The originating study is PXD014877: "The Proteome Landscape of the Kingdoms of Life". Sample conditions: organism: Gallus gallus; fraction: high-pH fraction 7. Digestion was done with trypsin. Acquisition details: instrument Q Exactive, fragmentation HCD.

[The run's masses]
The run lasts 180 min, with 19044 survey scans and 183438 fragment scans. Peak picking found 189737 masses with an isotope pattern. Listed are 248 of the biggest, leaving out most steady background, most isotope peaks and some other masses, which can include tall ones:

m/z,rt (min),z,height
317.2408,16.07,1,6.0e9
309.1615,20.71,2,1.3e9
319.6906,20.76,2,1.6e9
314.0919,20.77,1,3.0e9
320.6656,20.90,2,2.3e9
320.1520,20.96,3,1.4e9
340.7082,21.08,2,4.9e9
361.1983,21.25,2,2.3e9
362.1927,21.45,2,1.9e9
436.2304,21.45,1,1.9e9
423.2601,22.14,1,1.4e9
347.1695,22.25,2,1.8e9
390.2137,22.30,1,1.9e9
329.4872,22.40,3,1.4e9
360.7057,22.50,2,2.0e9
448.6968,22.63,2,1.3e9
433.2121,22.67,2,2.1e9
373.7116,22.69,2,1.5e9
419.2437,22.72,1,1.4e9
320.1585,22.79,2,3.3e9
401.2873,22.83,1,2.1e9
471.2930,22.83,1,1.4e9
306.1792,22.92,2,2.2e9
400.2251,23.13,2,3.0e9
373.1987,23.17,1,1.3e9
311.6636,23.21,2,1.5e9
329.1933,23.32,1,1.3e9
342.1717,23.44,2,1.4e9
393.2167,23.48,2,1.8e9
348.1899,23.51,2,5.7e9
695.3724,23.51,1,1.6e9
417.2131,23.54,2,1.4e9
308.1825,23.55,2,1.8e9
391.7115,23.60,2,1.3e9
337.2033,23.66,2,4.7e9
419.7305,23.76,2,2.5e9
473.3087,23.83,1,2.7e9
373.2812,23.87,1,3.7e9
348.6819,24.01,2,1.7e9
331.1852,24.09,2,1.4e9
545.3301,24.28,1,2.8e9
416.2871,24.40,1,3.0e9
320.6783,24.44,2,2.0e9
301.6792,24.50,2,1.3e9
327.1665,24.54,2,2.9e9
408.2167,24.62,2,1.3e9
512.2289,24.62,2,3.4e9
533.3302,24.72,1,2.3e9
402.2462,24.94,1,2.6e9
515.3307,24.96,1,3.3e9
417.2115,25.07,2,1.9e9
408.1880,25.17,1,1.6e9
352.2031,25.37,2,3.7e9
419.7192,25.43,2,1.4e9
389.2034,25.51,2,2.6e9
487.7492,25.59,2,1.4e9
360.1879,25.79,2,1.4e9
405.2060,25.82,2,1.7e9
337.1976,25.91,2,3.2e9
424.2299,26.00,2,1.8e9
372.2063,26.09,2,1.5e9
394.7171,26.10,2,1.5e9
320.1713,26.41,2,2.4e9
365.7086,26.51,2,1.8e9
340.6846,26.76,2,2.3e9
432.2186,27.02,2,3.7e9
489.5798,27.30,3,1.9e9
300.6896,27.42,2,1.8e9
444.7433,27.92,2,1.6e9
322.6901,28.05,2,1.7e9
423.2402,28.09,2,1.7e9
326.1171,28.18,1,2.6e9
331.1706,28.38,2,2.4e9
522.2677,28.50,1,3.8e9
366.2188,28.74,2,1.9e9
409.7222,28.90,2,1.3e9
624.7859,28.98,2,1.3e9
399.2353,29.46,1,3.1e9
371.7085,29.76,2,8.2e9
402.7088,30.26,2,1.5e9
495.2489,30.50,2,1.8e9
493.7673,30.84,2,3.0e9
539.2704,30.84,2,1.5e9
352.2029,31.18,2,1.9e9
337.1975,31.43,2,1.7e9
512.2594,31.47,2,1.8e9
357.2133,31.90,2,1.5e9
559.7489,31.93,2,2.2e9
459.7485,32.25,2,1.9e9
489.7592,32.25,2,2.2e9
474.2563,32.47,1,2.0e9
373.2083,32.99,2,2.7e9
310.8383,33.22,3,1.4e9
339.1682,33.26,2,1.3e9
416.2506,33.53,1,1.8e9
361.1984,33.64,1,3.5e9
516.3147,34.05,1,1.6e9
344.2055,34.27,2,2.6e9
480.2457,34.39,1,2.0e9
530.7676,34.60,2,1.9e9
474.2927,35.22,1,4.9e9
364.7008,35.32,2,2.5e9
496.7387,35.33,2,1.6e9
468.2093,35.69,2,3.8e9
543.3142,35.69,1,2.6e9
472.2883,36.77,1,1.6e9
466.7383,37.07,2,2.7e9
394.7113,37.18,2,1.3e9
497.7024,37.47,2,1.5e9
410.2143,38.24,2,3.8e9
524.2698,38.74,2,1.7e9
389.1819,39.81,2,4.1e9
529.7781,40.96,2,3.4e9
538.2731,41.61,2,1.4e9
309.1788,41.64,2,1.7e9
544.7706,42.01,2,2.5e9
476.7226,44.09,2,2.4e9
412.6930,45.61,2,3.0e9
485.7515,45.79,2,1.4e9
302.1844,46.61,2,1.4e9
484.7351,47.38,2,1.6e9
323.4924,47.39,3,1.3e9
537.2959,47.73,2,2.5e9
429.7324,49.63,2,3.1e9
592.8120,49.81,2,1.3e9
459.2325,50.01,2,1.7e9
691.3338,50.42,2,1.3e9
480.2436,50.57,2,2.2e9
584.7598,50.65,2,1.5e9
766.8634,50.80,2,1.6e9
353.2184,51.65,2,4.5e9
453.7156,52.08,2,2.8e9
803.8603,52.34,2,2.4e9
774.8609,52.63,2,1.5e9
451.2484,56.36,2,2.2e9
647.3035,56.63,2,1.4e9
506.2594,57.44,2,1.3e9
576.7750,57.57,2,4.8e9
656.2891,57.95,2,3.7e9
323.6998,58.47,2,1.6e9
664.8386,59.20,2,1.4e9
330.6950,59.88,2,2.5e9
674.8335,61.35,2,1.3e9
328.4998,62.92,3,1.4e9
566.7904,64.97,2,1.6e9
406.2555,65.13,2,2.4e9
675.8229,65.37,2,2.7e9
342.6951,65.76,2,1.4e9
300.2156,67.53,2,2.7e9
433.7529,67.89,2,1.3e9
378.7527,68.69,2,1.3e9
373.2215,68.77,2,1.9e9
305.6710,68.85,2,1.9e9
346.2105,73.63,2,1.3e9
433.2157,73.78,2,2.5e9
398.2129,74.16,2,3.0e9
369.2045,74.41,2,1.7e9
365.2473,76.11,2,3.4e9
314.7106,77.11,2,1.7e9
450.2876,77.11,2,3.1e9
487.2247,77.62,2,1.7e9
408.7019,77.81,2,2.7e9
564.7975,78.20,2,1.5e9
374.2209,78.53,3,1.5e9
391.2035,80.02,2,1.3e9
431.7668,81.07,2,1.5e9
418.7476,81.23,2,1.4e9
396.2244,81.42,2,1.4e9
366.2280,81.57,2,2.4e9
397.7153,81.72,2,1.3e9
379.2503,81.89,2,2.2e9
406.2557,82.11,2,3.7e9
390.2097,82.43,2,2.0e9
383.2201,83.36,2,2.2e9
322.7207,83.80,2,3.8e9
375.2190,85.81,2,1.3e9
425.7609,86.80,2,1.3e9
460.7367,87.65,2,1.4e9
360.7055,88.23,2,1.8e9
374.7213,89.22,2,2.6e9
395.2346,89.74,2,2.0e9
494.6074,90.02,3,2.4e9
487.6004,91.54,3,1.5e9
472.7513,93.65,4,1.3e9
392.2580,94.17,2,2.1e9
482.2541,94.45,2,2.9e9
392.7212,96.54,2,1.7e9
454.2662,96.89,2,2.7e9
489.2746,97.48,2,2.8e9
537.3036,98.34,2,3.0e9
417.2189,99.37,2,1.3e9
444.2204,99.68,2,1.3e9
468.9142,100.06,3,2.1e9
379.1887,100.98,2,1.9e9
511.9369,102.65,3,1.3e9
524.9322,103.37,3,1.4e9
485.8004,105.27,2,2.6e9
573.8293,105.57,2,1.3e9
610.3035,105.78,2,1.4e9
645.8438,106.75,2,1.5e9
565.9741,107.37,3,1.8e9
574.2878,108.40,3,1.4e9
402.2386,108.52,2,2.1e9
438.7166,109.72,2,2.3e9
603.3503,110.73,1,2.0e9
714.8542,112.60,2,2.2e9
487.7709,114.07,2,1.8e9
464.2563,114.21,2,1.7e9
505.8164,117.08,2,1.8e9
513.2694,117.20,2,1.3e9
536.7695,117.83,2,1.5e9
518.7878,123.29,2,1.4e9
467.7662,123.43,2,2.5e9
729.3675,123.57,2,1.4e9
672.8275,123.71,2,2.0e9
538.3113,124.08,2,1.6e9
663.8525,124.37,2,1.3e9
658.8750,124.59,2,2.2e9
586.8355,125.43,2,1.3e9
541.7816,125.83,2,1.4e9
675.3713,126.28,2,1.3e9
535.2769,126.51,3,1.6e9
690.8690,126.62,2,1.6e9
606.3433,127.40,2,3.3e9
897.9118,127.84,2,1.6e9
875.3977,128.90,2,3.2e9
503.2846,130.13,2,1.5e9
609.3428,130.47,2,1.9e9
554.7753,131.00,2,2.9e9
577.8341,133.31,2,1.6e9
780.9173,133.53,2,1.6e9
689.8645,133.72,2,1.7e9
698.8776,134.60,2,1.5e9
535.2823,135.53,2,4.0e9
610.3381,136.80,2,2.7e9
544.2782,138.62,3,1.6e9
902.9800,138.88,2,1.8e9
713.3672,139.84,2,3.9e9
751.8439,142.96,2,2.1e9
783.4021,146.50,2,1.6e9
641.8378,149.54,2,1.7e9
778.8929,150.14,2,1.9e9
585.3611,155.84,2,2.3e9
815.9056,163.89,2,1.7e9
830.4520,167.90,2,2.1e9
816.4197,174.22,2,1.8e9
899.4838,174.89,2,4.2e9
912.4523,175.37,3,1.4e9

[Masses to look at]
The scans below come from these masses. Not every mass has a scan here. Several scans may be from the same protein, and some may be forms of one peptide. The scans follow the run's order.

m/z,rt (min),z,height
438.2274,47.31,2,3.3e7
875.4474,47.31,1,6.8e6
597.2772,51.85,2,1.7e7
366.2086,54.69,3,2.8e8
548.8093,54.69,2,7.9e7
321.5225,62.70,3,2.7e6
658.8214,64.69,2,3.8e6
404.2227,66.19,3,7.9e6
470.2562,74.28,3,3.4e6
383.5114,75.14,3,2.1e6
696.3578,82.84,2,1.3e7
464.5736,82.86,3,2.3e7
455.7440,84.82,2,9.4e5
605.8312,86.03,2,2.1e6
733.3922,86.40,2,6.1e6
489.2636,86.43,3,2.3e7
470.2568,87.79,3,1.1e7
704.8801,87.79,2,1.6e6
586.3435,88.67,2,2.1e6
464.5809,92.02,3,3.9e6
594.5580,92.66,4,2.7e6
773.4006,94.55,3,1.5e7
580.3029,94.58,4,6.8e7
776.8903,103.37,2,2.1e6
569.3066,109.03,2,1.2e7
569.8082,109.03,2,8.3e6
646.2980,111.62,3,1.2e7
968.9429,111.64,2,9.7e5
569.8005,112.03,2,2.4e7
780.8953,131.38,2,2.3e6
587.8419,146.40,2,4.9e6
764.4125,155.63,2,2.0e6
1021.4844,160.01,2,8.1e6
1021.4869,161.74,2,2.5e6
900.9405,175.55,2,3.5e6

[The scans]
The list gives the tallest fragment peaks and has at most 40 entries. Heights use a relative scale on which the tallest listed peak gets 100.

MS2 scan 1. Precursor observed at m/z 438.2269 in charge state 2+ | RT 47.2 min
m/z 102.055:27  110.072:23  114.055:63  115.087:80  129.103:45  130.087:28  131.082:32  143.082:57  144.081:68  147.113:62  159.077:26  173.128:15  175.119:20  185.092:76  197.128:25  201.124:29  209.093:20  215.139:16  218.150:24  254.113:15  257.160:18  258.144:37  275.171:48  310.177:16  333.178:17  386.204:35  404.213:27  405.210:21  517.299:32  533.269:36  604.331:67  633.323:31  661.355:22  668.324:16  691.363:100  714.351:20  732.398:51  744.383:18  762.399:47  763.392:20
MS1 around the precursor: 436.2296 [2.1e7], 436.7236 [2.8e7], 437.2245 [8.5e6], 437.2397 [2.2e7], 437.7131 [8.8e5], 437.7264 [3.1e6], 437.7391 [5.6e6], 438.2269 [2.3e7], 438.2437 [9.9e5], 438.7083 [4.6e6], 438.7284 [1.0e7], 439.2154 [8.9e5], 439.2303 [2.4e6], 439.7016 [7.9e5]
Explained peaks: y6 (691.36), b2 (185.09), y5 (604.33), b1 (114.06), y1 (147.11), y2 (275.17), y7 (762.40), y1-H2O (129.10), y2-NH3 (258.14), y3-H2O (386.20), y4 (517.30), internal AS-CO (131.08), internal SL (201.12), y1-NH3 (130.09), immonium E (102.06), y3 (404.21), internal AS (159.08), y2-H2O (257.16), y7-H2O (744.38), internal SL-CO (173.13), b3-H2O (254.11)
Suggested sequence: (ac)-AASSLEQK
Confidence: very strong
Protein: Dual specificity mitogen-activated protein kinase kinase 7 (MAP2K7, O14733, Homo sapiens)

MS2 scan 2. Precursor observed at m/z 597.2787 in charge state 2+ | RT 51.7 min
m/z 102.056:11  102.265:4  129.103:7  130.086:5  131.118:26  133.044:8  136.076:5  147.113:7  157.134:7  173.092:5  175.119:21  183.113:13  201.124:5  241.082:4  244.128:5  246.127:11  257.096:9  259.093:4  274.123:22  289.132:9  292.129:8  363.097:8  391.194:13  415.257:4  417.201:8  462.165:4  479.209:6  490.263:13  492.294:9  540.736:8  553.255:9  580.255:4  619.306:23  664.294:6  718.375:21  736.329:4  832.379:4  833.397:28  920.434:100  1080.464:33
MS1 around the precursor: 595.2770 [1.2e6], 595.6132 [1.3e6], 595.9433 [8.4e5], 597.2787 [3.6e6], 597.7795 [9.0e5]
Explained peaks: y8 (920.43), y9 (1080.46), y7 (833.40), y5 (619.31), b2 (274.12), y6 (718.38), y1 (175.12), y4 (490.26), y3 (391.19), a2 (246.13), immonium E (102.06), y7^2+ (417.20), internal C(cam)SD (363.10), y9^2+ (540.74), immonium C(cam) (133.04), internal C(cam)SDV (462.17)
Suggested sequence: IC(cam)SDVEVSER
Confidence: very strong
Protein: BRCA1-A complex subunit Abraxas 1 (FAM175A, A0A8V0X6I0)

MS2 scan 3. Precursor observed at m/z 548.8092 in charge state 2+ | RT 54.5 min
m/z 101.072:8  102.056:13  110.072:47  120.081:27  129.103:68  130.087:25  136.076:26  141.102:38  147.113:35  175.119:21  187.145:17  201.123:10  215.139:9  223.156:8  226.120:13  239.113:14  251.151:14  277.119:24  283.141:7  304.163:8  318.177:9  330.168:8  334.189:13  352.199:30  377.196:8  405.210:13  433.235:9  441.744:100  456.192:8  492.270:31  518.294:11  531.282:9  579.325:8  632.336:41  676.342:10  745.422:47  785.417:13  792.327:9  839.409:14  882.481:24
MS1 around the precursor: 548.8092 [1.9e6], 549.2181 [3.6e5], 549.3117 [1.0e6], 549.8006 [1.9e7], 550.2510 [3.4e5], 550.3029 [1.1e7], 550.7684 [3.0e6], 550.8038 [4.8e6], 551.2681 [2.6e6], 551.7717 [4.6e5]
Explained peaks: y8^2+ (441.74), y1-H2O (129.10), y7 (745.42), immonium H (110.07), y6 (632.34), y1 (147.11), y9^2+ (492.27), b3 (352.20), y1-NH3 (130.09), y8 (882.48), a2 (187.15), internal TH (239.11), internal HL (251.15), y4 (405.21), b3-H2O (334.19), y5 (518.29), internal LS (201.12), y3 (318.18), b2 (215.14), y8-NH3^2+ (433.24), internal HL-CO (223.16), b5 (579.33)
Suggested sequence: LTHLNLSGNK
Confidence: very strong
Protein: Acidic leucine-rich nuclear phosphoprotein 32 family member B (ANP32B, Q5ZMN0) (or a close relative)

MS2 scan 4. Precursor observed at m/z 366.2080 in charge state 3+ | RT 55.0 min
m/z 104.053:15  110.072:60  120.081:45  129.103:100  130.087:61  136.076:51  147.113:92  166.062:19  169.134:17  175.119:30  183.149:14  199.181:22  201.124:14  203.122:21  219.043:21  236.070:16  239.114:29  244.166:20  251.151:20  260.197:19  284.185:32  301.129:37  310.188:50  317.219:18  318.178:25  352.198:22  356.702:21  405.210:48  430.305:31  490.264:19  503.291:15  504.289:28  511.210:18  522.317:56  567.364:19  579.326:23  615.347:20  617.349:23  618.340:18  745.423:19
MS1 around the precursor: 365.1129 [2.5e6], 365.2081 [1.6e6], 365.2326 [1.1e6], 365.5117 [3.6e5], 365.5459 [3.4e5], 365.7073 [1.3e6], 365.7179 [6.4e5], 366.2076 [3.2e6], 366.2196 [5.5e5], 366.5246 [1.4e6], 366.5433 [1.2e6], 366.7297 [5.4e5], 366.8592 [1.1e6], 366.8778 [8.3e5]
Same neutral mass as scan 3, at another charge and at about the same time. Shared peaks include scan 3's b3, b5, y1, y3, y4 and y7.
Explained peaks: y1-H2O (129.10), y1 (147.11), y1-NH3 (130.09), immonium H (110.07), y4 (405.21), y3 (318.18), b5 (579.33), b3 (352.20), y7 (745.42)
Suggested sequence: LTHLNLSGNK
Confidence: very strong
Protein: Acidic leucine-rich nuclear phosphoprotein 32 family member B (ANP32B, Q5ZMN0) (or a close relative)

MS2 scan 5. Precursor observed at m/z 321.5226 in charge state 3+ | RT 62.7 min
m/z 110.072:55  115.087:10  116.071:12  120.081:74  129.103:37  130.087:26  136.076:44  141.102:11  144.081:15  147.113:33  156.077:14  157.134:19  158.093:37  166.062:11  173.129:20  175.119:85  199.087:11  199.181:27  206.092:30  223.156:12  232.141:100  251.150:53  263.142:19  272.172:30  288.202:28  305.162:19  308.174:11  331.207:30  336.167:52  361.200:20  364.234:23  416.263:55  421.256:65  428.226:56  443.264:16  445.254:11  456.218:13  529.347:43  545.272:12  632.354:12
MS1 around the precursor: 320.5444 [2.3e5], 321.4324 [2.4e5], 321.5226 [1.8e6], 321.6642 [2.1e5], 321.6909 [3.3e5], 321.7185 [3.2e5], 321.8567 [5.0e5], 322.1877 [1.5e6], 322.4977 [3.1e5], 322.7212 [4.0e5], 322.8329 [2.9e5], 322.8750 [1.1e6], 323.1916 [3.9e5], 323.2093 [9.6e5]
Explained peaks: y2 (232.14), y1 (175.12), b4 (421.26), y4-NH3 (428.23), immonium H (110.07), b2 (251.15), y1-NH3 (158.09), y3 (331.21), b3 (364.23), y5-NH3^2+ (263.14), b6 (632.35), a2 (223.16), y4 (445.25), internal HLG (308.17)
Suggested sequence: LHLGPNVGR
Confidence: very strong
Protein: Signal peptide peptidase-like 3 (SPPL3, Q8TCT6, Homo sapiens)

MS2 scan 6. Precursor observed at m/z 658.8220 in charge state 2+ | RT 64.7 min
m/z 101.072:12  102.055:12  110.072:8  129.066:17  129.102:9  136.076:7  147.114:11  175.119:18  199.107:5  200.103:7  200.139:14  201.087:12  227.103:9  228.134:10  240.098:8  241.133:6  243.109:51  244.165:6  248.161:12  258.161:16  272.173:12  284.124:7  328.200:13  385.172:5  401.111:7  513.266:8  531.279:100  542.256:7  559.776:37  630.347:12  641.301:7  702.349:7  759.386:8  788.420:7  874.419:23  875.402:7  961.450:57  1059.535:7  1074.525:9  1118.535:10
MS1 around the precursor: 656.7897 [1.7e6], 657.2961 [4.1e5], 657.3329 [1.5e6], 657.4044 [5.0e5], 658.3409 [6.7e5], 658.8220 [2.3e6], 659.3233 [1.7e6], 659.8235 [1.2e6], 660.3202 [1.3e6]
Explained peaks: y5 (531.28), y9 (961.45), b3 (243.11), y8 (874.42), b2 (129.07), internal NL-CO (200.14), y2 (248.16), a2 (101.07), y6 (630.35), immonium E (102.06), y1 (147.11), internal NL (228.13), y10 (1074.53), y1-H2O (129.10), y7 (759.39), y5-H2O (513.27), internal PGE (284.12), internal PGET (385.17)
Suggested sequence: GANLSDEVPGETK
Confidence: very strong
Protein: Matrix AAA peptidase interacting protein 1 (MAIP1, A0A8V0ZXE8)

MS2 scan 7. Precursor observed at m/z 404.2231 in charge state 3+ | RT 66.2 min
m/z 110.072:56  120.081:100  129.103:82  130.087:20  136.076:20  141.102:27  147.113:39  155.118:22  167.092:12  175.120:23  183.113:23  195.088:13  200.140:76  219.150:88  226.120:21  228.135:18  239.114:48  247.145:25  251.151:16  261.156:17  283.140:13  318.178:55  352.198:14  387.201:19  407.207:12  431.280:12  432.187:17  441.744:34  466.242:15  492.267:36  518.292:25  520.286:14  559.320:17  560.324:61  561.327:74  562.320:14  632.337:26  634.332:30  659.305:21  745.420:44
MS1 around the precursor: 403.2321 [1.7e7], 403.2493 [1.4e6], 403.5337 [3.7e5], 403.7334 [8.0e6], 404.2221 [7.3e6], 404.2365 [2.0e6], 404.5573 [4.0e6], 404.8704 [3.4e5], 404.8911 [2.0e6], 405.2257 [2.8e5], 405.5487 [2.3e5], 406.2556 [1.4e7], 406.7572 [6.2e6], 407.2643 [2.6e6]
Relative to scan 3, the neutral mass is about 114.04 Da heavier. Shared peaks include scan 3's y1, y3, y5, y6, y7, y8^2+ and y9^2+. Moved by the same mass: scan 3's b3 to 466.24 (b4 here).
Explained peaks: y1-H2O (129.10), a2 (200.14), immonium H (110.07), y3 (318.18), y7 (745.42), y1 (147.11), y9^2+ (492.27), y8^2+ (441.74), y6 (632.34), y5 (518.29), y1-NH3 (130.09), y4-H2O (387.20), b2 (228.14), y2 (261.16), b4 (466.24), internal LTH (352.20)
Suggested sequence: NLTHLNLSGNK
Confidence: very strong
Protein: Acidic leucine-rich nuclear phosphoprotein 32 family member B (ANP32B, Q5ZMN0) (or a close relative)

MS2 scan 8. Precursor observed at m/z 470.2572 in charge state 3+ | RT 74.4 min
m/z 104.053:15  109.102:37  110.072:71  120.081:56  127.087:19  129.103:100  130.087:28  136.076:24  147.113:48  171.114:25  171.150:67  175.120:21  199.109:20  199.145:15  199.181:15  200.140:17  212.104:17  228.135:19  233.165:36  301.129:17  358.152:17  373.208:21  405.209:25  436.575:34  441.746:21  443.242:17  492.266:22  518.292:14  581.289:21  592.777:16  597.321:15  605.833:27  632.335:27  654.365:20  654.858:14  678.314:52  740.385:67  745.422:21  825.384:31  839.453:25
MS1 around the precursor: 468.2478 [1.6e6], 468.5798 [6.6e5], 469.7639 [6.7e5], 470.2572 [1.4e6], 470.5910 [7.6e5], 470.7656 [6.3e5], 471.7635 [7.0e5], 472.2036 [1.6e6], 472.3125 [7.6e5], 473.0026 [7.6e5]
Relative to scan 7, this peptide measures about 198.10 Da heavier. The peaks in common include that scan's y1, y5, y6, y7, y8^2+ and y9^2+.
Explained peaks: y1-H2O (129.10), immonium H (110.07), y1 (147.11), y12^3+ (436.58), y1-NH3 (130.09), y11^2+ (605.83), y6 (632.34), y4 (405.21), a2 (171.11), y9^2+ (492.27), y8^2+ (441.75), y7^2+ (373.21), y7 (745.42), y12^2+ (654.37), b2 (199.11), y11-NH3^2+ (597.32), y5 (518.29)
Suggested sequence: TPNLTHLNLSGNK
Confidence: very strong
Protein: Acidic leucine-rich nuclear phosphoprotein 32 family member B (ANP32B, Q5ZMN0)

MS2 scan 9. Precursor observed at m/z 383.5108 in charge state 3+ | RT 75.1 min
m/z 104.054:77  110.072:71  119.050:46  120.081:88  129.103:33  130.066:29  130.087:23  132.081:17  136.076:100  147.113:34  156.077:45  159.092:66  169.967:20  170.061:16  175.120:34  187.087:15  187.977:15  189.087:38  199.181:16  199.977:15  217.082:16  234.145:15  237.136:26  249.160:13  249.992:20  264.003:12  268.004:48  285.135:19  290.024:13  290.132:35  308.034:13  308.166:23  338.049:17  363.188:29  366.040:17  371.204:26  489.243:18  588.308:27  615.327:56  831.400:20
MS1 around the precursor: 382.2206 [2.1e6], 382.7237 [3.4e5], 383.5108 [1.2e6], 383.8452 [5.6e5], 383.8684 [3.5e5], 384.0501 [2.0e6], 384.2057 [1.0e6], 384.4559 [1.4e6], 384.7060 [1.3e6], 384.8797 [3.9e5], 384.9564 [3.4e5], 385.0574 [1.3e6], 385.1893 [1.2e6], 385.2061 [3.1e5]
Explained peaks: immonium F (120.08), immonium M (104.05), immonium H (110.07), immonium W (159.09), y5 (615.33), internal SE-CO (189.09), a2 (290.13), y1 (147.11), y1-H2O (129.10), y3 (371.20), y5^2+ (308.17), y1-NH3 (130.09), y7 (831.40), internal FH (285.14), internal SE (217.08), y2 (234.15)
Suggested sequence: MWSEPFHSK
Confidence: very strong
Protein: Signal peptide peptidase-like 3 (SPPL3, Q8TCT6, Homo sapiens)

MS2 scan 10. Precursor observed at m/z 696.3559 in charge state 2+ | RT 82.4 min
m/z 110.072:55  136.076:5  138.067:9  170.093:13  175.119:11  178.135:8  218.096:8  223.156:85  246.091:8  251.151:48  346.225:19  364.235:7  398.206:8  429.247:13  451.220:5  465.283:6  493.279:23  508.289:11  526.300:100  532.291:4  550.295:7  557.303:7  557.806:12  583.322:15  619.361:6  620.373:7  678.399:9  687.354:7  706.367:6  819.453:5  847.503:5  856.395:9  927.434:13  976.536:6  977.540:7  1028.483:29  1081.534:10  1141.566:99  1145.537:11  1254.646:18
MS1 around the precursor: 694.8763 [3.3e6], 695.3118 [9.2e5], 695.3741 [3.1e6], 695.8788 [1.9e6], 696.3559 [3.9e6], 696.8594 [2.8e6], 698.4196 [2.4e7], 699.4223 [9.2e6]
Explained peaks: y9 (1141.57), a2 (223.16), immonium H (110.07), b2 (251.15), y8 (1028.48), b3-H2O (346.23), y10 (1254.65), y7 (927.43), y1 (175.12), y6 (856.40), b3 (364.24), parent-H2O^2+ (687.35), b4 (465.28), immonium Y (136.08)
Suggested sequence: HILTANYEFQR
Confidence: very strong
Protein: Matrix AAA peptidase interacting protein 1 (MAIP1, A0A8V0ZXE8)

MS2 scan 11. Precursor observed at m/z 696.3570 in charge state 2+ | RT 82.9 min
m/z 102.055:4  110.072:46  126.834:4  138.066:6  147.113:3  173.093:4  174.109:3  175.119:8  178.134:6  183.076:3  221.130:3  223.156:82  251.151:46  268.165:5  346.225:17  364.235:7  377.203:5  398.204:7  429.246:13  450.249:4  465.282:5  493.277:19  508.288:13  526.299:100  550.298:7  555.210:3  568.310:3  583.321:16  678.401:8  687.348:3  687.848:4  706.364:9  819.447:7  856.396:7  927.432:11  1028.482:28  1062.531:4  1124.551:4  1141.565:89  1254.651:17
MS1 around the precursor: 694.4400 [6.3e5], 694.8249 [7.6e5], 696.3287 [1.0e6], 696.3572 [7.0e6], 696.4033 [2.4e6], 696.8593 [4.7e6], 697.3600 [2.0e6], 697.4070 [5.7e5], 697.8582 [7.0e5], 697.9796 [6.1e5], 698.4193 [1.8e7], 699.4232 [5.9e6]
The same precursor as scan 10. The peaks in common include scan 10's b3, b4, y1, y6, y7, y8, y9 and y10.
Explained peaks: y9 (1141.57), a2 (223.16), b2 (251.15), immonium H (110.07), y8 (1028.48), y10 (1254.65), b3-H2O (346.23), y7 (927.43), y1 (175.12), y6 (856.40), b3 (364.24), b4 (465.28), y3 (450.25), internal TA (173.09), parent-NH3^2+ (687.85), immonium E (102.06), parent-H2O^2+ (687.35)
Suggested sequence: HILTANYEFQR
Confidence: very strong
Protein: Matrix AAA peptidase interacting protein 1 (MAIP1, A0A8V0ZXE8)
Probable co-eluting peptide: EAENELSEITEK [z=2] - y1 (147.11), y3 (377.20), y6 (706.36), y7 (819.45), y9 (1062.53)

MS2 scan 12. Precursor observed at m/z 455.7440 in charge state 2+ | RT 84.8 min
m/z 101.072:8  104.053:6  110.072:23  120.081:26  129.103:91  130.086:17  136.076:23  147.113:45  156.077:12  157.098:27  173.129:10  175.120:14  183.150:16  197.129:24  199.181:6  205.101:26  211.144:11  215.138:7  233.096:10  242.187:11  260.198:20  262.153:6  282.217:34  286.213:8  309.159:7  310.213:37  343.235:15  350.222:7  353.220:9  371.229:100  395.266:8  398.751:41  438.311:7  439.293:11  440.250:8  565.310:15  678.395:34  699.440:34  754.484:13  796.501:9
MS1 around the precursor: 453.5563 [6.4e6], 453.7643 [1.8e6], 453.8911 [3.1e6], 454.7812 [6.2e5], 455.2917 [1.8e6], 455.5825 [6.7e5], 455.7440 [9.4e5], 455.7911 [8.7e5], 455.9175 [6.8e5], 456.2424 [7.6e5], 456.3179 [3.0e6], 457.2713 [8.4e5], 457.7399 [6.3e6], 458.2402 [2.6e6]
Explained peaks: y5 (678.40), a2 (205.10), immonium Y (136.08), y4 (565.31), y1 (175.12), b2 (233.10), immonium M (104.05)
Suggested sequence: TMLINYR
Confidence: very weak
Protein: Acidic leucine-rich nuclear phosphoprotein 32 family member B (ANP32B, Q5ZMN0), if the peptide is right

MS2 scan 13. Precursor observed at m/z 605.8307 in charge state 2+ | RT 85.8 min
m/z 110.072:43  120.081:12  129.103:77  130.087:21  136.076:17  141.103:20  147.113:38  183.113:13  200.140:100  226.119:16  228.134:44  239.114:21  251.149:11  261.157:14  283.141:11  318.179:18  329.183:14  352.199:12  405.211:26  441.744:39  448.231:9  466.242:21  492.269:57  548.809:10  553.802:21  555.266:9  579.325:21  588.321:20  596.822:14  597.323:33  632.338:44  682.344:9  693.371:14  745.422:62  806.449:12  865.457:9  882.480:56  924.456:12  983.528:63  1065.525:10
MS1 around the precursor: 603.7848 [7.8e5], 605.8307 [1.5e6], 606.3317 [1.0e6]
The same neutral mass as scan 7, in a different charge state, but 20 min later. Recurring here: that scan's b4, y1, y2, y3, y6, y7, y8^2+ and y9^2+.
Explained peaks: a2 (200.14), y1-H2O (129.10), y9 (983.53), y7 (745.42), y9^2+ (492.27), y8 (882.48), y6 (632.34), b2 (228.13), immonium H (110.07), y8^2+ (441.74), y1 (147.11), parent-NH3^2+ (597.32), y4 (405.21), b5 (579.33), b4 (466.24), y1-NH3 (130.09), internal TH (239.11), y3 (318.18), b6 (693.37), y2 (261.16), parent-H2O^2+ (596.82), b3 (329.18), b7 (806.45), internal LTH (352.20), internal HL (251.15), y10^2+ (548.81), y8-NH3 (865.46), b4-H2O (448.23)
Suggested sequence: NLTHLNLSGNK
Confidence: very strong
Protein: Acidic leucine-rich nuclear phosphoprotein 32 family member B (ANP32B, Q5ZMN0) (or a close relative)

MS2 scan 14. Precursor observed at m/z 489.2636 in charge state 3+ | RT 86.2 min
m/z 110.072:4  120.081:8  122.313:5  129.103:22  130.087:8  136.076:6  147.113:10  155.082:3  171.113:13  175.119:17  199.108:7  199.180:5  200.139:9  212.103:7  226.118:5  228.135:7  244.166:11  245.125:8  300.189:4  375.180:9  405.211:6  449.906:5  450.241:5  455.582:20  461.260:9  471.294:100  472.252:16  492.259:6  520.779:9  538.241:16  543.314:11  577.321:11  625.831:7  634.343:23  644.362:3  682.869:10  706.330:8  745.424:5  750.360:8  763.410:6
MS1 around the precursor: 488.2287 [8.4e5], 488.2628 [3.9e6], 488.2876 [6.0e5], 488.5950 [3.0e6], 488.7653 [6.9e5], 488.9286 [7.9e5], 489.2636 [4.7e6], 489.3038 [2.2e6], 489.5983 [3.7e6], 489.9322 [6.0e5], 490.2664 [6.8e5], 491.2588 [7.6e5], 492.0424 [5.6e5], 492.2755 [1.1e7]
Against scan 8, this peptide measures about 57.02 Da heavier. Shared peaks include scan 8's b2, y1, y4 and y7. Moved by the same mass, divided by the ion's charge: that scan's y9^2+ to 520.78, y11^2+ to 634.34, y12^2+ to 682.87, y12^3+ to 455.58.
Explained peaks: y11^2+ (634.34), y1-H2O (129.10), y12^3+ (455.58), a2 (171.11), y10^2+ (577.32), y1 (147.11), y12^2+ (682.87), y9^2+ (520.78), y1-NH3 (130.09), y11-NH3^2+ (625.83), b2 (199.11), y4 (405.21), y7 (745.42), immonium H (110.07)
Suggested sequence: TPNLTH(cam)LNLSGNK
Confidence: moderate
Protein: Acidic leucine-rich nuclear phosphoprotein 32 family member B (ANP32B, Q5ZMN0), if the peptide is right

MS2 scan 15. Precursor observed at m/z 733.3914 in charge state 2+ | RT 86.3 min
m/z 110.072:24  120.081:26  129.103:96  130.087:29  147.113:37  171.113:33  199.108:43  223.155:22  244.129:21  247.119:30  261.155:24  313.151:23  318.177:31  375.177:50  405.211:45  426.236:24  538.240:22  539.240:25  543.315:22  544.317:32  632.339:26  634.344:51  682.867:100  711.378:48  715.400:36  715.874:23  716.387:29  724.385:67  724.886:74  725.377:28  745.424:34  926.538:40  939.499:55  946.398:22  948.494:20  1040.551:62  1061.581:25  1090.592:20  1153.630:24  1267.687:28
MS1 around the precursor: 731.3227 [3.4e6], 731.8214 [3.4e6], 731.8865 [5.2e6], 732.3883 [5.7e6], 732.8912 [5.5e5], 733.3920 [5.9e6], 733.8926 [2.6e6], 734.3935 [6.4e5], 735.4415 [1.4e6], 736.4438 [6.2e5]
Relative to scan 8, this peptide measures about 57.02 Da heavier. Recurring here: that scan's b2, y1, y4, y6 and y7. Shifted by that mass, divided by the ion's charge: that scan's y11^2+ to 634.34, y12^2+ to 682.87.
Explained peaks: y12^2+ (682.87), y1-H2O (129.10), parent-NH3^2+ (724.89), parent-H2O^2+ (724.39), y9 (1040.55), y8 (939.50), y11^2+ (634.34), y4 (405.21), b2 (199.11), y1 (147.11), y7 (745.42), a2 (171.11), y3 (318.18), y1-NH3 (130.09), y11 (1267.69), y6 (632.34), b9 (1061.58), y10 (1153.63), y2 (261.16), b4 (426.24), immonium H (110.07), b3 (313.15), y2-NH3 (244.13), b8 (948.49)
Suggested sequence: TPNLTH(cam)LNLSGNK
Confidence: strong
Protein: Acidic leucine-rich nuclear phosphoprotein 32 family member B (ANP32B, Q5ZMN0)

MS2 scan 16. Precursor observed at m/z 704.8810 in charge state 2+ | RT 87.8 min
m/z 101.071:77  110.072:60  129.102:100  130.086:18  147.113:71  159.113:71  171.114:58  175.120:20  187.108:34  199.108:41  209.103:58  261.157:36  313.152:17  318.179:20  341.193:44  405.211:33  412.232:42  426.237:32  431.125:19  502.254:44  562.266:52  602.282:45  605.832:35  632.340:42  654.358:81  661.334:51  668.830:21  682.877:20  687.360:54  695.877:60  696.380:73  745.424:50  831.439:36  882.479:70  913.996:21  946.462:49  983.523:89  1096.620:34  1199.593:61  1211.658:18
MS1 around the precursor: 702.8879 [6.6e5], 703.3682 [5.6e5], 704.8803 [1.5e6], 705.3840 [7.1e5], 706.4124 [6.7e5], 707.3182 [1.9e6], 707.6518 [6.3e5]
The same neutral mass as scan 8, in a different charge state, but 13 min later. Shared peaks include that scan's b2, y1, y4, y6, y7, y11^2+ and y12^2+.
Explained peaks: y1-H2O (129.10), y9 (983.52), y12^2+ (654.36), parent-H2O^2+ isotope (696.38), y1 (147.11), y8 (882.48), immonium H (110.07), parent-H2O^2+ (695.88), a2 (171.11), y7 (745.42), y6 (632.34), b2 (199.11), y2 (261.16), y11^2+ (605.83), y10 (1096.62), y4 (405.21), b4 (426.24), y3 (318.18), y1-NH3 (130.09), b3 (313.15)
Suggested sequence: TPNLTHLNLSGNK
Confidence: very strong
Protein: Acidic leucine-rich nuclear phosphoprotein 32 family member B (ANP32B, Q5ZMN0)

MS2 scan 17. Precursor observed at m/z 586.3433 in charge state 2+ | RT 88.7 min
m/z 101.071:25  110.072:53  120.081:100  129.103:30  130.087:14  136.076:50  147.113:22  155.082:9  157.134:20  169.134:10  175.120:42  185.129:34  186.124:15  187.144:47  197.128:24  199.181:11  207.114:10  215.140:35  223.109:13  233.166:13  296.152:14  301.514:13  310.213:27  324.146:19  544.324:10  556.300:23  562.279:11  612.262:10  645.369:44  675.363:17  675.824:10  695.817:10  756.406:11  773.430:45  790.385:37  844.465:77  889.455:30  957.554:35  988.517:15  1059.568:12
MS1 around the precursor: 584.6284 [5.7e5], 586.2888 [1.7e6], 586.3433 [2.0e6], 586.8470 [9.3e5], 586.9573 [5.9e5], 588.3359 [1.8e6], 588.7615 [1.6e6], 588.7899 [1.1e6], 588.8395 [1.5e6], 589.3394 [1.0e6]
Explained peaks: y8 (844.47), a2 (187.14), y7 (773.43), y6 (645.37), y1 (175.12), b2 (215.14), y9 (957.55), b3-H2O (310.21), immonium Q (101.07), b2-H2O (197.13), y7-NH3 (756.41), y5 (544.32)
Suggested sequence: LTLAQTNAALR
Confidence: very strong
Protein: SKA complex subunit 1 (SKA1, A0A8V0YDY5)
Probable co-eluting peptide: IAVVDIYHSR [z=2] - b2 (185.13), y4 (562.28), y5 (675.36), y6 (790.39), y7 (889.46), y9 (1059.57)

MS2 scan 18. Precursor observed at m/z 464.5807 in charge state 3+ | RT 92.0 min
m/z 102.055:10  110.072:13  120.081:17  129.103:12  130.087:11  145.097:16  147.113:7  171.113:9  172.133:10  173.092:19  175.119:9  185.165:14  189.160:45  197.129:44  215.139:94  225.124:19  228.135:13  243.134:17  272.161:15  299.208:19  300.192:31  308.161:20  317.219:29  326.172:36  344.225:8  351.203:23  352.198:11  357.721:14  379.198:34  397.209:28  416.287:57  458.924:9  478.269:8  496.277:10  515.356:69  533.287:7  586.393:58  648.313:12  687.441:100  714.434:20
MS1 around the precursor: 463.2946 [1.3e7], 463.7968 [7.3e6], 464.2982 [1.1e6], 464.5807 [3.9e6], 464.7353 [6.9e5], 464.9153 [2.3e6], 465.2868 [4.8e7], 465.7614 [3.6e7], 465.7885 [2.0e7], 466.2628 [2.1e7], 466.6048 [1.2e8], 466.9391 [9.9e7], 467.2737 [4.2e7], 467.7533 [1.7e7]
Explained peaks: y6^2+ (308.16), immonium H (110.07), y1-H2O (129.10), y1-NH3 (130.09), a2 (171.11), y1 (147.11)
Suggested sequence: TPNLTHLNLSGN(-nh3)K
Confidence: very weak
Could also be: TPNLTHLN(-nh3)LSGNK (very weak); TPN(-nh3)LTHLNLSGNK (very weak)
These differ only in where the modification sits.
Protein: Acidic leucine-rich nuclear phosphoprotein 32 family member B (ANP32B, Q5ZMN0), if the peptide is right

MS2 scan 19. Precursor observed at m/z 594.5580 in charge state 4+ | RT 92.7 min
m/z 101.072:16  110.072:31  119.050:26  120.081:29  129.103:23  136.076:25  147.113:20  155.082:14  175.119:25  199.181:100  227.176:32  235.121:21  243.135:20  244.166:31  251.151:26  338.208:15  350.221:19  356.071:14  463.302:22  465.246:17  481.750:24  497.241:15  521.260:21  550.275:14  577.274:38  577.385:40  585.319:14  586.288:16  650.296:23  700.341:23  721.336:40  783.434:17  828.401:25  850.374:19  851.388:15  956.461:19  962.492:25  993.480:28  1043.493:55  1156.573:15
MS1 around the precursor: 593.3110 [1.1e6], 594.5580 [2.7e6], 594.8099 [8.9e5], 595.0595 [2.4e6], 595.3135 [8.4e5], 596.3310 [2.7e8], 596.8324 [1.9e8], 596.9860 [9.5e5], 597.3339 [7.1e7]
Explained peaks: a2 (199.18), y8 (1043.49), b2 (227.18), y2 (244.17), immonium H (110.07), immonium F (120.08), y6 (828.40), y5 (700.34), y1-H2O (129.10), y1 (147.11), y7 (956.46), immonium Q (101.07), y9 (1156.57), y4 (585.32)
Suggested sequence: IILNSHSPAGSAAISQQDFH(cam)PK
Confidence: weak
Protein: Ubiquitin carboxyl-terminal hydrolase 24 (USP24, Q9UPU5, Homo sapiens), if the peptide is right

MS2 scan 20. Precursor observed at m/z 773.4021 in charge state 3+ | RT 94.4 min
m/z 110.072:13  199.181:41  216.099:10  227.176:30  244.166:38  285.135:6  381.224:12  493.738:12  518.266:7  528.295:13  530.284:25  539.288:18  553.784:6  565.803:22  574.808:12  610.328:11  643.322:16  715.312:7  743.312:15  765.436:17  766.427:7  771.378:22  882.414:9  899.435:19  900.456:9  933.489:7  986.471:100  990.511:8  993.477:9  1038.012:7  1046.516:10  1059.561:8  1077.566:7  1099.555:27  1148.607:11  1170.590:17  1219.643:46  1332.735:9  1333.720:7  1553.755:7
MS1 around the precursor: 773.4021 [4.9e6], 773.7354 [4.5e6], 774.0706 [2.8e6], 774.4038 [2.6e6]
Explained peaks: y8 (986.47), b13 (1219.64), a2 (199.18), y2 (244.17), b2 (227.18), y9 (1099.56), b11-H2O^2+ (530.28), y6 (771.38), b12-H2O^2+ (565.80), y7 (899.44), b11^2+ (539.29), y10 (1170.59), y5 (643.32), y4 (528.30), immonium H (110.07), b12^2+ (574.81), y3 (381.22), y8^2+ (493.74), b12 (1148.61), b13^2+ (610.33), internal SQ (216.10), y20^2+ (1046.52), b14 (1332.74), y7-NH3 (882.41), b11-H2O (1059.56), b20^2+ (1038.01), b11 (1077.57), internal FH (285.14)
Suggested sequence: IILNSHSPAGSAAISQQDFHPK
Confidence: very strong
Protein: Ubiquitin carboxyl-terminal hydrolase 24 (USP24, Q9UPU5, Homo sapiens)

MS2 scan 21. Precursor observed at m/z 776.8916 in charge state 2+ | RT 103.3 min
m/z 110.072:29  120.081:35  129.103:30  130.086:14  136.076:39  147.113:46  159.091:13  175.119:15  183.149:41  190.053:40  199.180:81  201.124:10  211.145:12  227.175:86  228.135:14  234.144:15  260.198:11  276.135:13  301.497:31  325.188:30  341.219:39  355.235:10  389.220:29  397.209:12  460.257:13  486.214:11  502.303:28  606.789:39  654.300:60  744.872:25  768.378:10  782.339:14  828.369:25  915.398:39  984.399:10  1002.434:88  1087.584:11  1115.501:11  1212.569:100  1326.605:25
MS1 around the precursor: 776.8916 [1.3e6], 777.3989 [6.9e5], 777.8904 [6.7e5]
Explained peaks: y12 (1212.57), y10 (1002.43), b2 (227.18), a2 (199.18), y6 (654.30), internal PI-CO (183.15), b3 (341.22), y9 (915.40), y12^2+ (606.79), internal LNP (325.19), immonium H (110.07), y8 (828.37), y13 (1326.61), internal LN (228.14), internal PI (211.15), y4 (486.21), parent-NH3^2+ (768.38), internal IS (201.12)
Suggested sequence: ILNPISSSSPAHQAM
Confidence: very strong
Protein: Nuclear receptor coactivator (NCOA2, A0A8V0XK21)

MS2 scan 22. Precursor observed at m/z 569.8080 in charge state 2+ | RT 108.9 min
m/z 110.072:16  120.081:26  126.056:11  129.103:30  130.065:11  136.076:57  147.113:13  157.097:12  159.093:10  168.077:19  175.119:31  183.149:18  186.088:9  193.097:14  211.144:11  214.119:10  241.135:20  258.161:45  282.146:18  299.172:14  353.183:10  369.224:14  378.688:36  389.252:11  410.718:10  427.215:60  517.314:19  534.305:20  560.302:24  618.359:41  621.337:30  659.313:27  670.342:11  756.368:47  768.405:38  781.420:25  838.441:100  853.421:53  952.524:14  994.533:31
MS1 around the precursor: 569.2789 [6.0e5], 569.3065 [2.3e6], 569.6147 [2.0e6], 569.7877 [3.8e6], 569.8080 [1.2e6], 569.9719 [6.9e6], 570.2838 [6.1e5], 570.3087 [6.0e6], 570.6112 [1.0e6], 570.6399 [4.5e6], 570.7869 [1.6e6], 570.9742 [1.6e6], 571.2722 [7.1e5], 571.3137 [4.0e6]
Explained peaks: immonium Y (136.08), y6 (768.41), y1 (175.12), y5 (621.34), immonium F (120.08), parent-H2O^2+ (560.30), y4 (534.31), b2-H2O (168.08), b3-NH3 (282.15), b3 (299.17), y8 (952.52), b4-NH3 (353.18), b2 (186.09)
Suggested sequence: QGLAFSPVYR at M+1
Confidence: very strong
Protein: Nuclear receptor coactivator (NCOA2, A0A8V0XK21)

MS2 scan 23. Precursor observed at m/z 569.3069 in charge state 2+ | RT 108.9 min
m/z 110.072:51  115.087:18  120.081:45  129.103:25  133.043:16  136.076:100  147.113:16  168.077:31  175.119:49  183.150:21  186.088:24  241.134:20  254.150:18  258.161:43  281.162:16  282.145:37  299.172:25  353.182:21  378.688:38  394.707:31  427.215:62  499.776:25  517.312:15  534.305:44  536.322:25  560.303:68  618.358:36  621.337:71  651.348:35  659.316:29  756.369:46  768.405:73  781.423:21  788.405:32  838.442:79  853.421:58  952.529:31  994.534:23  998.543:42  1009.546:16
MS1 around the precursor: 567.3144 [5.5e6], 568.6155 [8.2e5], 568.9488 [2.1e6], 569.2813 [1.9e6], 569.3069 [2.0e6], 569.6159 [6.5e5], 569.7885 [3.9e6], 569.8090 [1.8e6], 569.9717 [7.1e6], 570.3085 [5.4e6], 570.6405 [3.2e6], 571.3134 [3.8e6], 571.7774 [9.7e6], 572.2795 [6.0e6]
Explained peaks: immonium Y (136.08), y6 (768.41), y5 (621.34), parent-H2O^2+ (560.30), y1 (175.12), immonium F (120.08), y4 (534.31), b3-NH3 (282.15), b2-H2O (168.08), y8 (952.53), b3 (299.17), b2 (186.09), b4-NH3 (353.18), y9 (1009.55), b3-H2O (281.16)
Suggested sequence: QGLAFSPVYR
Confidence: very strong
Protein: Nuclear receptor coactivator (NCOA2, A0A8V0XK21)

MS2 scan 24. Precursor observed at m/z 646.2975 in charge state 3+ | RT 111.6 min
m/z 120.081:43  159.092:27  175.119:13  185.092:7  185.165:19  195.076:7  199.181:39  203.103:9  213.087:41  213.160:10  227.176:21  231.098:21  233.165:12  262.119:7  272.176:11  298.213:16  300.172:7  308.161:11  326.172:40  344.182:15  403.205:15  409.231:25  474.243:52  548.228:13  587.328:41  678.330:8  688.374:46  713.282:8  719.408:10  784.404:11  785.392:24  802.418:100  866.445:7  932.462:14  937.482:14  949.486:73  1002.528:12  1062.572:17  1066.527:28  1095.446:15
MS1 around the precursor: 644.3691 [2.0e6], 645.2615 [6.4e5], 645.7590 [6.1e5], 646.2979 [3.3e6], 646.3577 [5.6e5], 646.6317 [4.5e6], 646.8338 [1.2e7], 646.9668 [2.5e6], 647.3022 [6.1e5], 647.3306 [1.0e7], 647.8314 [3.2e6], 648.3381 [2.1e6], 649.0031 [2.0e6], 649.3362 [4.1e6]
Explained peaks: immonium W (159.09), y3 (409.23), a2 (185.17), y9 (1095.45), y1 (175.12), y9^2+ (548.23), b2 (213.16), y6 (678.33), y12^2+ (713.28)
Suggested sequence: VLWLSENPC(cam)C(cam)GPDPHR
Confidence: strong
Protein: Cilia- and flagella-associated protein 410 (CFAP410, A0A8V1A326)
Probable co-eluting peptide: ETLFNTLANNR [z=2] - b2 (231.10), b3 (344.18), y3 (403.21), y4 (474.24), y5 (587.33), y6 (688.37), y7 (802.42), y8 (949.49), y9 (1062.57)

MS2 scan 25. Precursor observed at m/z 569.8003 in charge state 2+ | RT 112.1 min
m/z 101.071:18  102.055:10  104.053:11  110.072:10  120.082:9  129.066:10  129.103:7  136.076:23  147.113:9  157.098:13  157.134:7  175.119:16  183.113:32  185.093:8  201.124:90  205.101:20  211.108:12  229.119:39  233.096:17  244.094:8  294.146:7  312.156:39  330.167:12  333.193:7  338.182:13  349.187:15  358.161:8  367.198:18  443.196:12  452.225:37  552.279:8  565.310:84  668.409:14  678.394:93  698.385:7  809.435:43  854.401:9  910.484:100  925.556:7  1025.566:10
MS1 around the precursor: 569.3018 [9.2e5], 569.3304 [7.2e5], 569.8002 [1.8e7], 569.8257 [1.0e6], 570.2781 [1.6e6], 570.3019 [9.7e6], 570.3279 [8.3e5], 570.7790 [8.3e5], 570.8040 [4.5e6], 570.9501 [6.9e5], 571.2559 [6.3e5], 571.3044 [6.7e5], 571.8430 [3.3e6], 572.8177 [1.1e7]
Explained peaks: y7 (910.48), y5 (678.39), a2 (201.12), y4 (565.31), y6 (809.44), b3-H2O (312.16), b2 (229.12), y3 (452.23), immonium Y (136.08), internal TM-CO (205.10), internal TM (233.10), y1 (175.12), y2 (338.18), b3 (330.17), b4-H2O (443.20), b2-H2O (211.11), immonium M (104.05), a1 (102.06)
Suggested sequence: EVTMLINYR
Confidence: very strong
Protein: Acidic leucine-rich nuclear phosphoprotein 32 family member B (ANP32B, Q5ZMN0)

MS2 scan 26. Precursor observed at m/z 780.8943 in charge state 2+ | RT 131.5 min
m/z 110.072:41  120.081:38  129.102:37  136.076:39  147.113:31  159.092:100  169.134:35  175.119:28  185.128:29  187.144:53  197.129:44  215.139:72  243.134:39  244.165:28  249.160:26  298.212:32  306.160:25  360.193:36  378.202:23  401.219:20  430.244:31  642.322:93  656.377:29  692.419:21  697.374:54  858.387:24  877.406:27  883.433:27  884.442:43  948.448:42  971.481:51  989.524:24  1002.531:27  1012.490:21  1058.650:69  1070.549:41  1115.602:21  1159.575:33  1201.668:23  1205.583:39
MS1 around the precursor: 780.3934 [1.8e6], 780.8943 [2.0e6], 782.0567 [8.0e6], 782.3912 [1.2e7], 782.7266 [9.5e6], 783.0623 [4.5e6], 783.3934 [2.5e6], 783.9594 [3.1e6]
Explained peaks: immonium W (159.09), a2 (215.14), y8 (948.45), y11 (1205.58), b2 (243.13), y1-H2O (129.10), y1 (147.11), y7 (877.41)
Suggested sequence: ELLGSLATQEGEWK
Confidence: strong
Protein: NOP14 nucleolar protein (NOP14, A0A8V0YPA8)

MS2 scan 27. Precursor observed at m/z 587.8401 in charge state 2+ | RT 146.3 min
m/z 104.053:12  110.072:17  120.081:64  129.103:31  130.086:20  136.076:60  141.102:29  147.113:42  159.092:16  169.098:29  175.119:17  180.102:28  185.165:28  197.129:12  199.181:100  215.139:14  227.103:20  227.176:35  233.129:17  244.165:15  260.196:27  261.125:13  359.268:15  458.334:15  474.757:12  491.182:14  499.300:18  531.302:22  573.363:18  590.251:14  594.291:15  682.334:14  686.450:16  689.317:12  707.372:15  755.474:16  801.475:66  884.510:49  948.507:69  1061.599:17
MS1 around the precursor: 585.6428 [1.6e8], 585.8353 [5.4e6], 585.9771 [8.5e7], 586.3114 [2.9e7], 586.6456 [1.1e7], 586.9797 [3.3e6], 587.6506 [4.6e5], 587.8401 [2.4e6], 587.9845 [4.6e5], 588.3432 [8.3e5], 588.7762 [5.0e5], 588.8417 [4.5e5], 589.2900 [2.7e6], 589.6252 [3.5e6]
Explained peaks: a2 (199.18), y8 (948.51), y7 (801.48), y8-CH4SO (884.51), y1 (147.11), b2 (227.18), y1-H2O (129.10), y2 (260.20), y9^2+ (531.30), y1-NH3 (130.09), y5 (573.36), y9-CH4SO^2+ (499.30), y9 (1061.60), y6 (686.45), y3 (359.27), y4 (458.33), internal M(ox)DLD (491.18), immonium M (104.05), y8^2+ (474.76)
Suggested sequence: ILM(ox)DLDVVLK
Confidence: very strong
Protein: Dual specificity mitogen-activated protein kinase kinase 7 (MAP2K7, O14733, Homo sapiens) (or a close relative)

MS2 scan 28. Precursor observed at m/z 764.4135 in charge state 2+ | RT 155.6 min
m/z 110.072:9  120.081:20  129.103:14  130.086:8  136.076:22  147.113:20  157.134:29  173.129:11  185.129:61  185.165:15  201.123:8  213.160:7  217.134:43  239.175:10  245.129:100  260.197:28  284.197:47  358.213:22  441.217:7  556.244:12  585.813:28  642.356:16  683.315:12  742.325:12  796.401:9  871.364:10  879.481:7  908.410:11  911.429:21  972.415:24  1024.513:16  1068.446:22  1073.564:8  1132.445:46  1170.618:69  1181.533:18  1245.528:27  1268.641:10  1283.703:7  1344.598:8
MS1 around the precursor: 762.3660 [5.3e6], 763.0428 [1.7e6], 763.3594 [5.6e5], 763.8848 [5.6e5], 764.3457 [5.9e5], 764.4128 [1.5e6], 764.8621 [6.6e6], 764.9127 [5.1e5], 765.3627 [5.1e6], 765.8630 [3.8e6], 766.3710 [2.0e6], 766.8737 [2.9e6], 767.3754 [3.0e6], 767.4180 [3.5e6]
Explained peaks: -
Suggested sequence: none found

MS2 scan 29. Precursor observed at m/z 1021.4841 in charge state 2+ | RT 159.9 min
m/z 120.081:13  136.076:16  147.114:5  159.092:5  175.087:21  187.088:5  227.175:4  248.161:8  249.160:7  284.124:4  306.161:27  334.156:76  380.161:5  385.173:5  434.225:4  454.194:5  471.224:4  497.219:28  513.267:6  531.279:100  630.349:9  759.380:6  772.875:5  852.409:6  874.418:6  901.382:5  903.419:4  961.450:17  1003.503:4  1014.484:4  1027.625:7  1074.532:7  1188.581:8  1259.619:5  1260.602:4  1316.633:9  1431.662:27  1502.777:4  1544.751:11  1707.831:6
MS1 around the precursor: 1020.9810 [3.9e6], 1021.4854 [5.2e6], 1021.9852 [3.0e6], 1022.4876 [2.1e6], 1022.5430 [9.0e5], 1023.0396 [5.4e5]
Explained peaks: y5 (531.28), b2 (334.16), b3 (497.22), y14 (1431.66), a2 (306.16), y9 (961.45), immonium Y (136.08), immonium F (120.08), y15 (1544.75), y6 (630.35), y13 (1316.63), y2 (248.16), y11 (1188.58), y10 (1074.53), y16 (1707.83), y5-H2O (513.27), y8 (874.42), y7 (759.38), internal PGET (385.17), y15^2+ (772.88), immonium W (159.09), y12 (1259.62), y1 (147.11), y4 (434.23), internal PGE (284.12)
Suggested sequence: FWYLN(deam)GANLSDEVPGETK at M+1
Confidence: strong
Protein: Matrix AAA peptidase interacting protein 1 (MAIP1, A0A8V0ZXE8)

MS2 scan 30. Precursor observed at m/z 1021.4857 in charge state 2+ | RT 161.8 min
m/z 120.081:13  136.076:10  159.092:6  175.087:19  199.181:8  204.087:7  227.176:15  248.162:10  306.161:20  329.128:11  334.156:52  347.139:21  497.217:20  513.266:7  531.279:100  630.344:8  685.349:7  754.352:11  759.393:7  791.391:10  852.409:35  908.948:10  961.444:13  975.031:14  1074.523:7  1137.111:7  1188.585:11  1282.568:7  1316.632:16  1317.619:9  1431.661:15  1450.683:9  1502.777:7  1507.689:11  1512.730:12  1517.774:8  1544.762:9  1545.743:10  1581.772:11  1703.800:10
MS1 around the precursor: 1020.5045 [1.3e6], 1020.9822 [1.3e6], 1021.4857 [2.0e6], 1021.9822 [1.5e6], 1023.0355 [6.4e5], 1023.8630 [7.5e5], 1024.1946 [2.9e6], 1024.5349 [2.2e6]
Explained peaks: y5 (531.28), b2 (334.16), b3 (497.22), a2 (306.16), y13 (1316.63), y14 (1431.66), y9 (961.44), immonium F (120.08), y11 (1188.59), y2 (248.16), immonium Y (136.08), y15 (1544.76), y6 (630.34), y10 (1074.52), y7 (759.39), b11 (1282.57), y5-H2O (513.27), immonium W (159.09)
Suggested sequence: FWYLN(deam)GANLSDEVPGETK at M+1
Confidence: strong
Protein: Matrix AAA peptidase interacting protein 1 (MAIP1, A0A8V0ZXE8)

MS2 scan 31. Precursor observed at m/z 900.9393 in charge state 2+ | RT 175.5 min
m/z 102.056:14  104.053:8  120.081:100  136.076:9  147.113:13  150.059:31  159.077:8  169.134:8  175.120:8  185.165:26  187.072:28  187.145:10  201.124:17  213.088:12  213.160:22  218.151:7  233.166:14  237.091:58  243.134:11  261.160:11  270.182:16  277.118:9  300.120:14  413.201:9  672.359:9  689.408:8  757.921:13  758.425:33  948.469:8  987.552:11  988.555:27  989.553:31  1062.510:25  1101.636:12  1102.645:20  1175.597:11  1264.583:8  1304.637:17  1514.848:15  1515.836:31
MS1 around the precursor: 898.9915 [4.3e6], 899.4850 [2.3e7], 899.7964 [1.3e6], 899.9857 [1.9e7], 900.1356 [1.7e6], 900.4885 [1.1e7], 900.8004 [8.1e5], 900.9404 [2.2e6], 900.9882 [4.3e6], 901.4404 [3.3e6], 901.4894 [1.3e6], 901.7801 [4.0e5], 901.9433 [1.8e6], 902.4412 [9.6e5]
Explained peaks: immonium F (120.08), y2 (237.09), y1 (150.06), a2 (185.17), b10 (1062.51), b2 (213.16), b12 (1304.64), internal LS (201.12), b3 (270.18), internal FL-CO (233.17), immonium E (102.06), b11 (1175.60), internal LE (243.13), internal FL (261.16), internal FE (277.12), b7 (672.36), b9 (948.47), immonium M (104.05)
Suggested sequence: IVGLSSDFENLEFLSM
Confidence: very strong
Protein: Acidic leucine-rich nuclear phosphoprotein 32 family member B (ANP32B, Q5ZMN0)

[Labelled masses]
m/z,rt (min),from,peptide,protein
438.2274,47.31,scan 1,(ac)-AASSLEQK,MAP2K7
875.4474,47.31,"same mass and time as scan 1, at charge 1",(ac)-AASSLEQK,MAP2K7
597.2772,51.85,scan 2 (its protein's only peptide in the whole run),IC(cam)SDVEVSER,FAM175A (rests on one peptide)
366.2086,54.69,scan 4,LTHLNLSGNK,ANP32B (or a close relative)
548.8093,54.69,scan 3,LTHLNLSGNK,ANP32B (or a close relative)
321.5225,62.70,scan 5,LHLGPNVGR,SPPL3
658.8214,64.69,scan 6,GANLSDEVPGETK,MAIP1
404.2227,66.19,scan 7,NLTHLNLSGNK,ANP32B (or a close relative)
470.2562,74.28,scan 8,TPNLTHLNLSGNK,ANP32B
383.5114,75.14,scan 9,MWSEPFHSK,SPPL3
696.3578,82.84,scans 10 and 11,HILTANYEFQR,MAIP1
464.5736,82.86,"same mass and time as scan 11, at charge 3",HILTANYEFQR,MAIP1
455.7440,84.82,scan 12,TMLINYR (only a guess),"ANP32B, if the peptide is right"
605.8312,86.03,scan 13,NLTHLNLSGNK,ANP32B (or a close relative)
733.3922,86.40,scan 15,TPNLTH(cam)LNLSGNK,ANP32B
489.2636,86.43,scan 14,TPNLTH(cam)LNLSGNK (uncertain),"ANP32B, if the peptide is right"
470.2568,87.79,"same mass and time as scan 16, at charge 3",TPNLTHLNLSGNK,ANP32B
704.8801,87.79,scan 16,TPNLTHLNLSGNK,ANP32B
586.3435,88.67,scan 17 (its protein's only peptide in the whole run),LTLAQTNAALR,SKA1 (rests on one peptide)
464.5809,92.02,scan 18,TPNLTHLNLSGN(-nh3)K (only a guess),"ANP32B, if the peptide is right"
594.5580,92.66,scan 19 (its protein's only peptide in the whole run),IILNSHSPAGSAAISQQDFH(cam)PK (only a guess),"USP24, if the peptide is right (rests on one peptide)"
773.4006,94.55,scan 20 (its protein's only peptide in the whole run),IILNSHSPAGSAAISQQDFHPK,USP24 (rests on one peptide)
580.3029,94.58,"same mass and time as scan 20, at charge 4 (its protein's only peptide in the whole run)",IILNSHSPAGSAAISQQDFHPK,USP24 (rests on one peptide)
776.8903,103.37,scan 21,ILNPISSSSPAHQAM,NCOA2
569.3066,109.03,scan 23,QGLAFSPVYR,NCOA2
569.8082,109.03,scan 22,QGLAFSPVYR at M+1,NCOA2
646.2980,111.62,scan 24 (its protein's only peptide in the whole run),VLWLSENPC(cam)C(cam)GPDPHR,CFAP410 (rests on one peptide)
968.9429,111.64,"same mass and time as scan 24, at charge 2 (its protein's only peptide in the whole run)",VLWLSENPC(cam)C(cam)GPDPHR,CFAP410 (rests on one peptide)
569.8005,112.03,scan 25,EVTMLINYR,ANP32B
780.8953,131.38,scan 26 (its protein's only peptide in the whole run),ELLGSLATQEGEWK,NOP14 (rests on one peptide)
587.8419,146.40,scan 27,ILM(ox)DLDVVLK,MAP2K7 (or a close relative)
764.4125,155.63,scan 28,unknown,-
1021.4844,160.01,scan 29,FWYLN(deam)GANLSDEVPGETK at M+1,MAIP1
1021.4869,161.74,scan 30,FWYLN(deam)GANLSDEVPGETK at M+1,MAIP1
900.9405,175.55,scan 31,IVGLSSDFENLEFLSM,ANP32B

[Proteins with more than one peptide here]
- Scans 1 and 27: 2 peptides of Dual specificity mitogen-activated protein kinase kinase 7 (MAP2K7, O14733, Homo sapiens). These scans cover residues 2-9 and 163-172 of its 419 residues. 1 of the peptides could also come from a close relative.
- Scans 3, 4, 7, 8, 13, 15, 16, 25 and 31: 5 peptides of Acidic leucine-rich nuclear phosphoprotein 32 family member B (ANP32B, Q5ZMN0). These scans cover residues 34-49, 87-99 and 124-132 of its 262 residues. 2 of the peptides could also come from a close relative. Scans 12, 14 and 18 may belong here too.
- Scans 5 and 9: 2 peptides of Signal peptide peptidase-like 3 (SPPL3, Q8TCT6, Homo sapiens). These scans cover residues 235-243 and 367-375 of its 384 residues.
- Scans 6, 10, 11, 29 and 30: 3 peptides of Matrix AAA peptidase interacting protein 1 (MAIP1, A0A8V0ZXE8). These scans cover residues 184-201 and 217-227 of its 249 residues.
- Scans 21, 22 and 23: 2 peptides of Nuclear receptor coactivator (NCOA2, A0A8V0XK21). These scans cover residues 326-335 and 391-405 of its 1463 residues.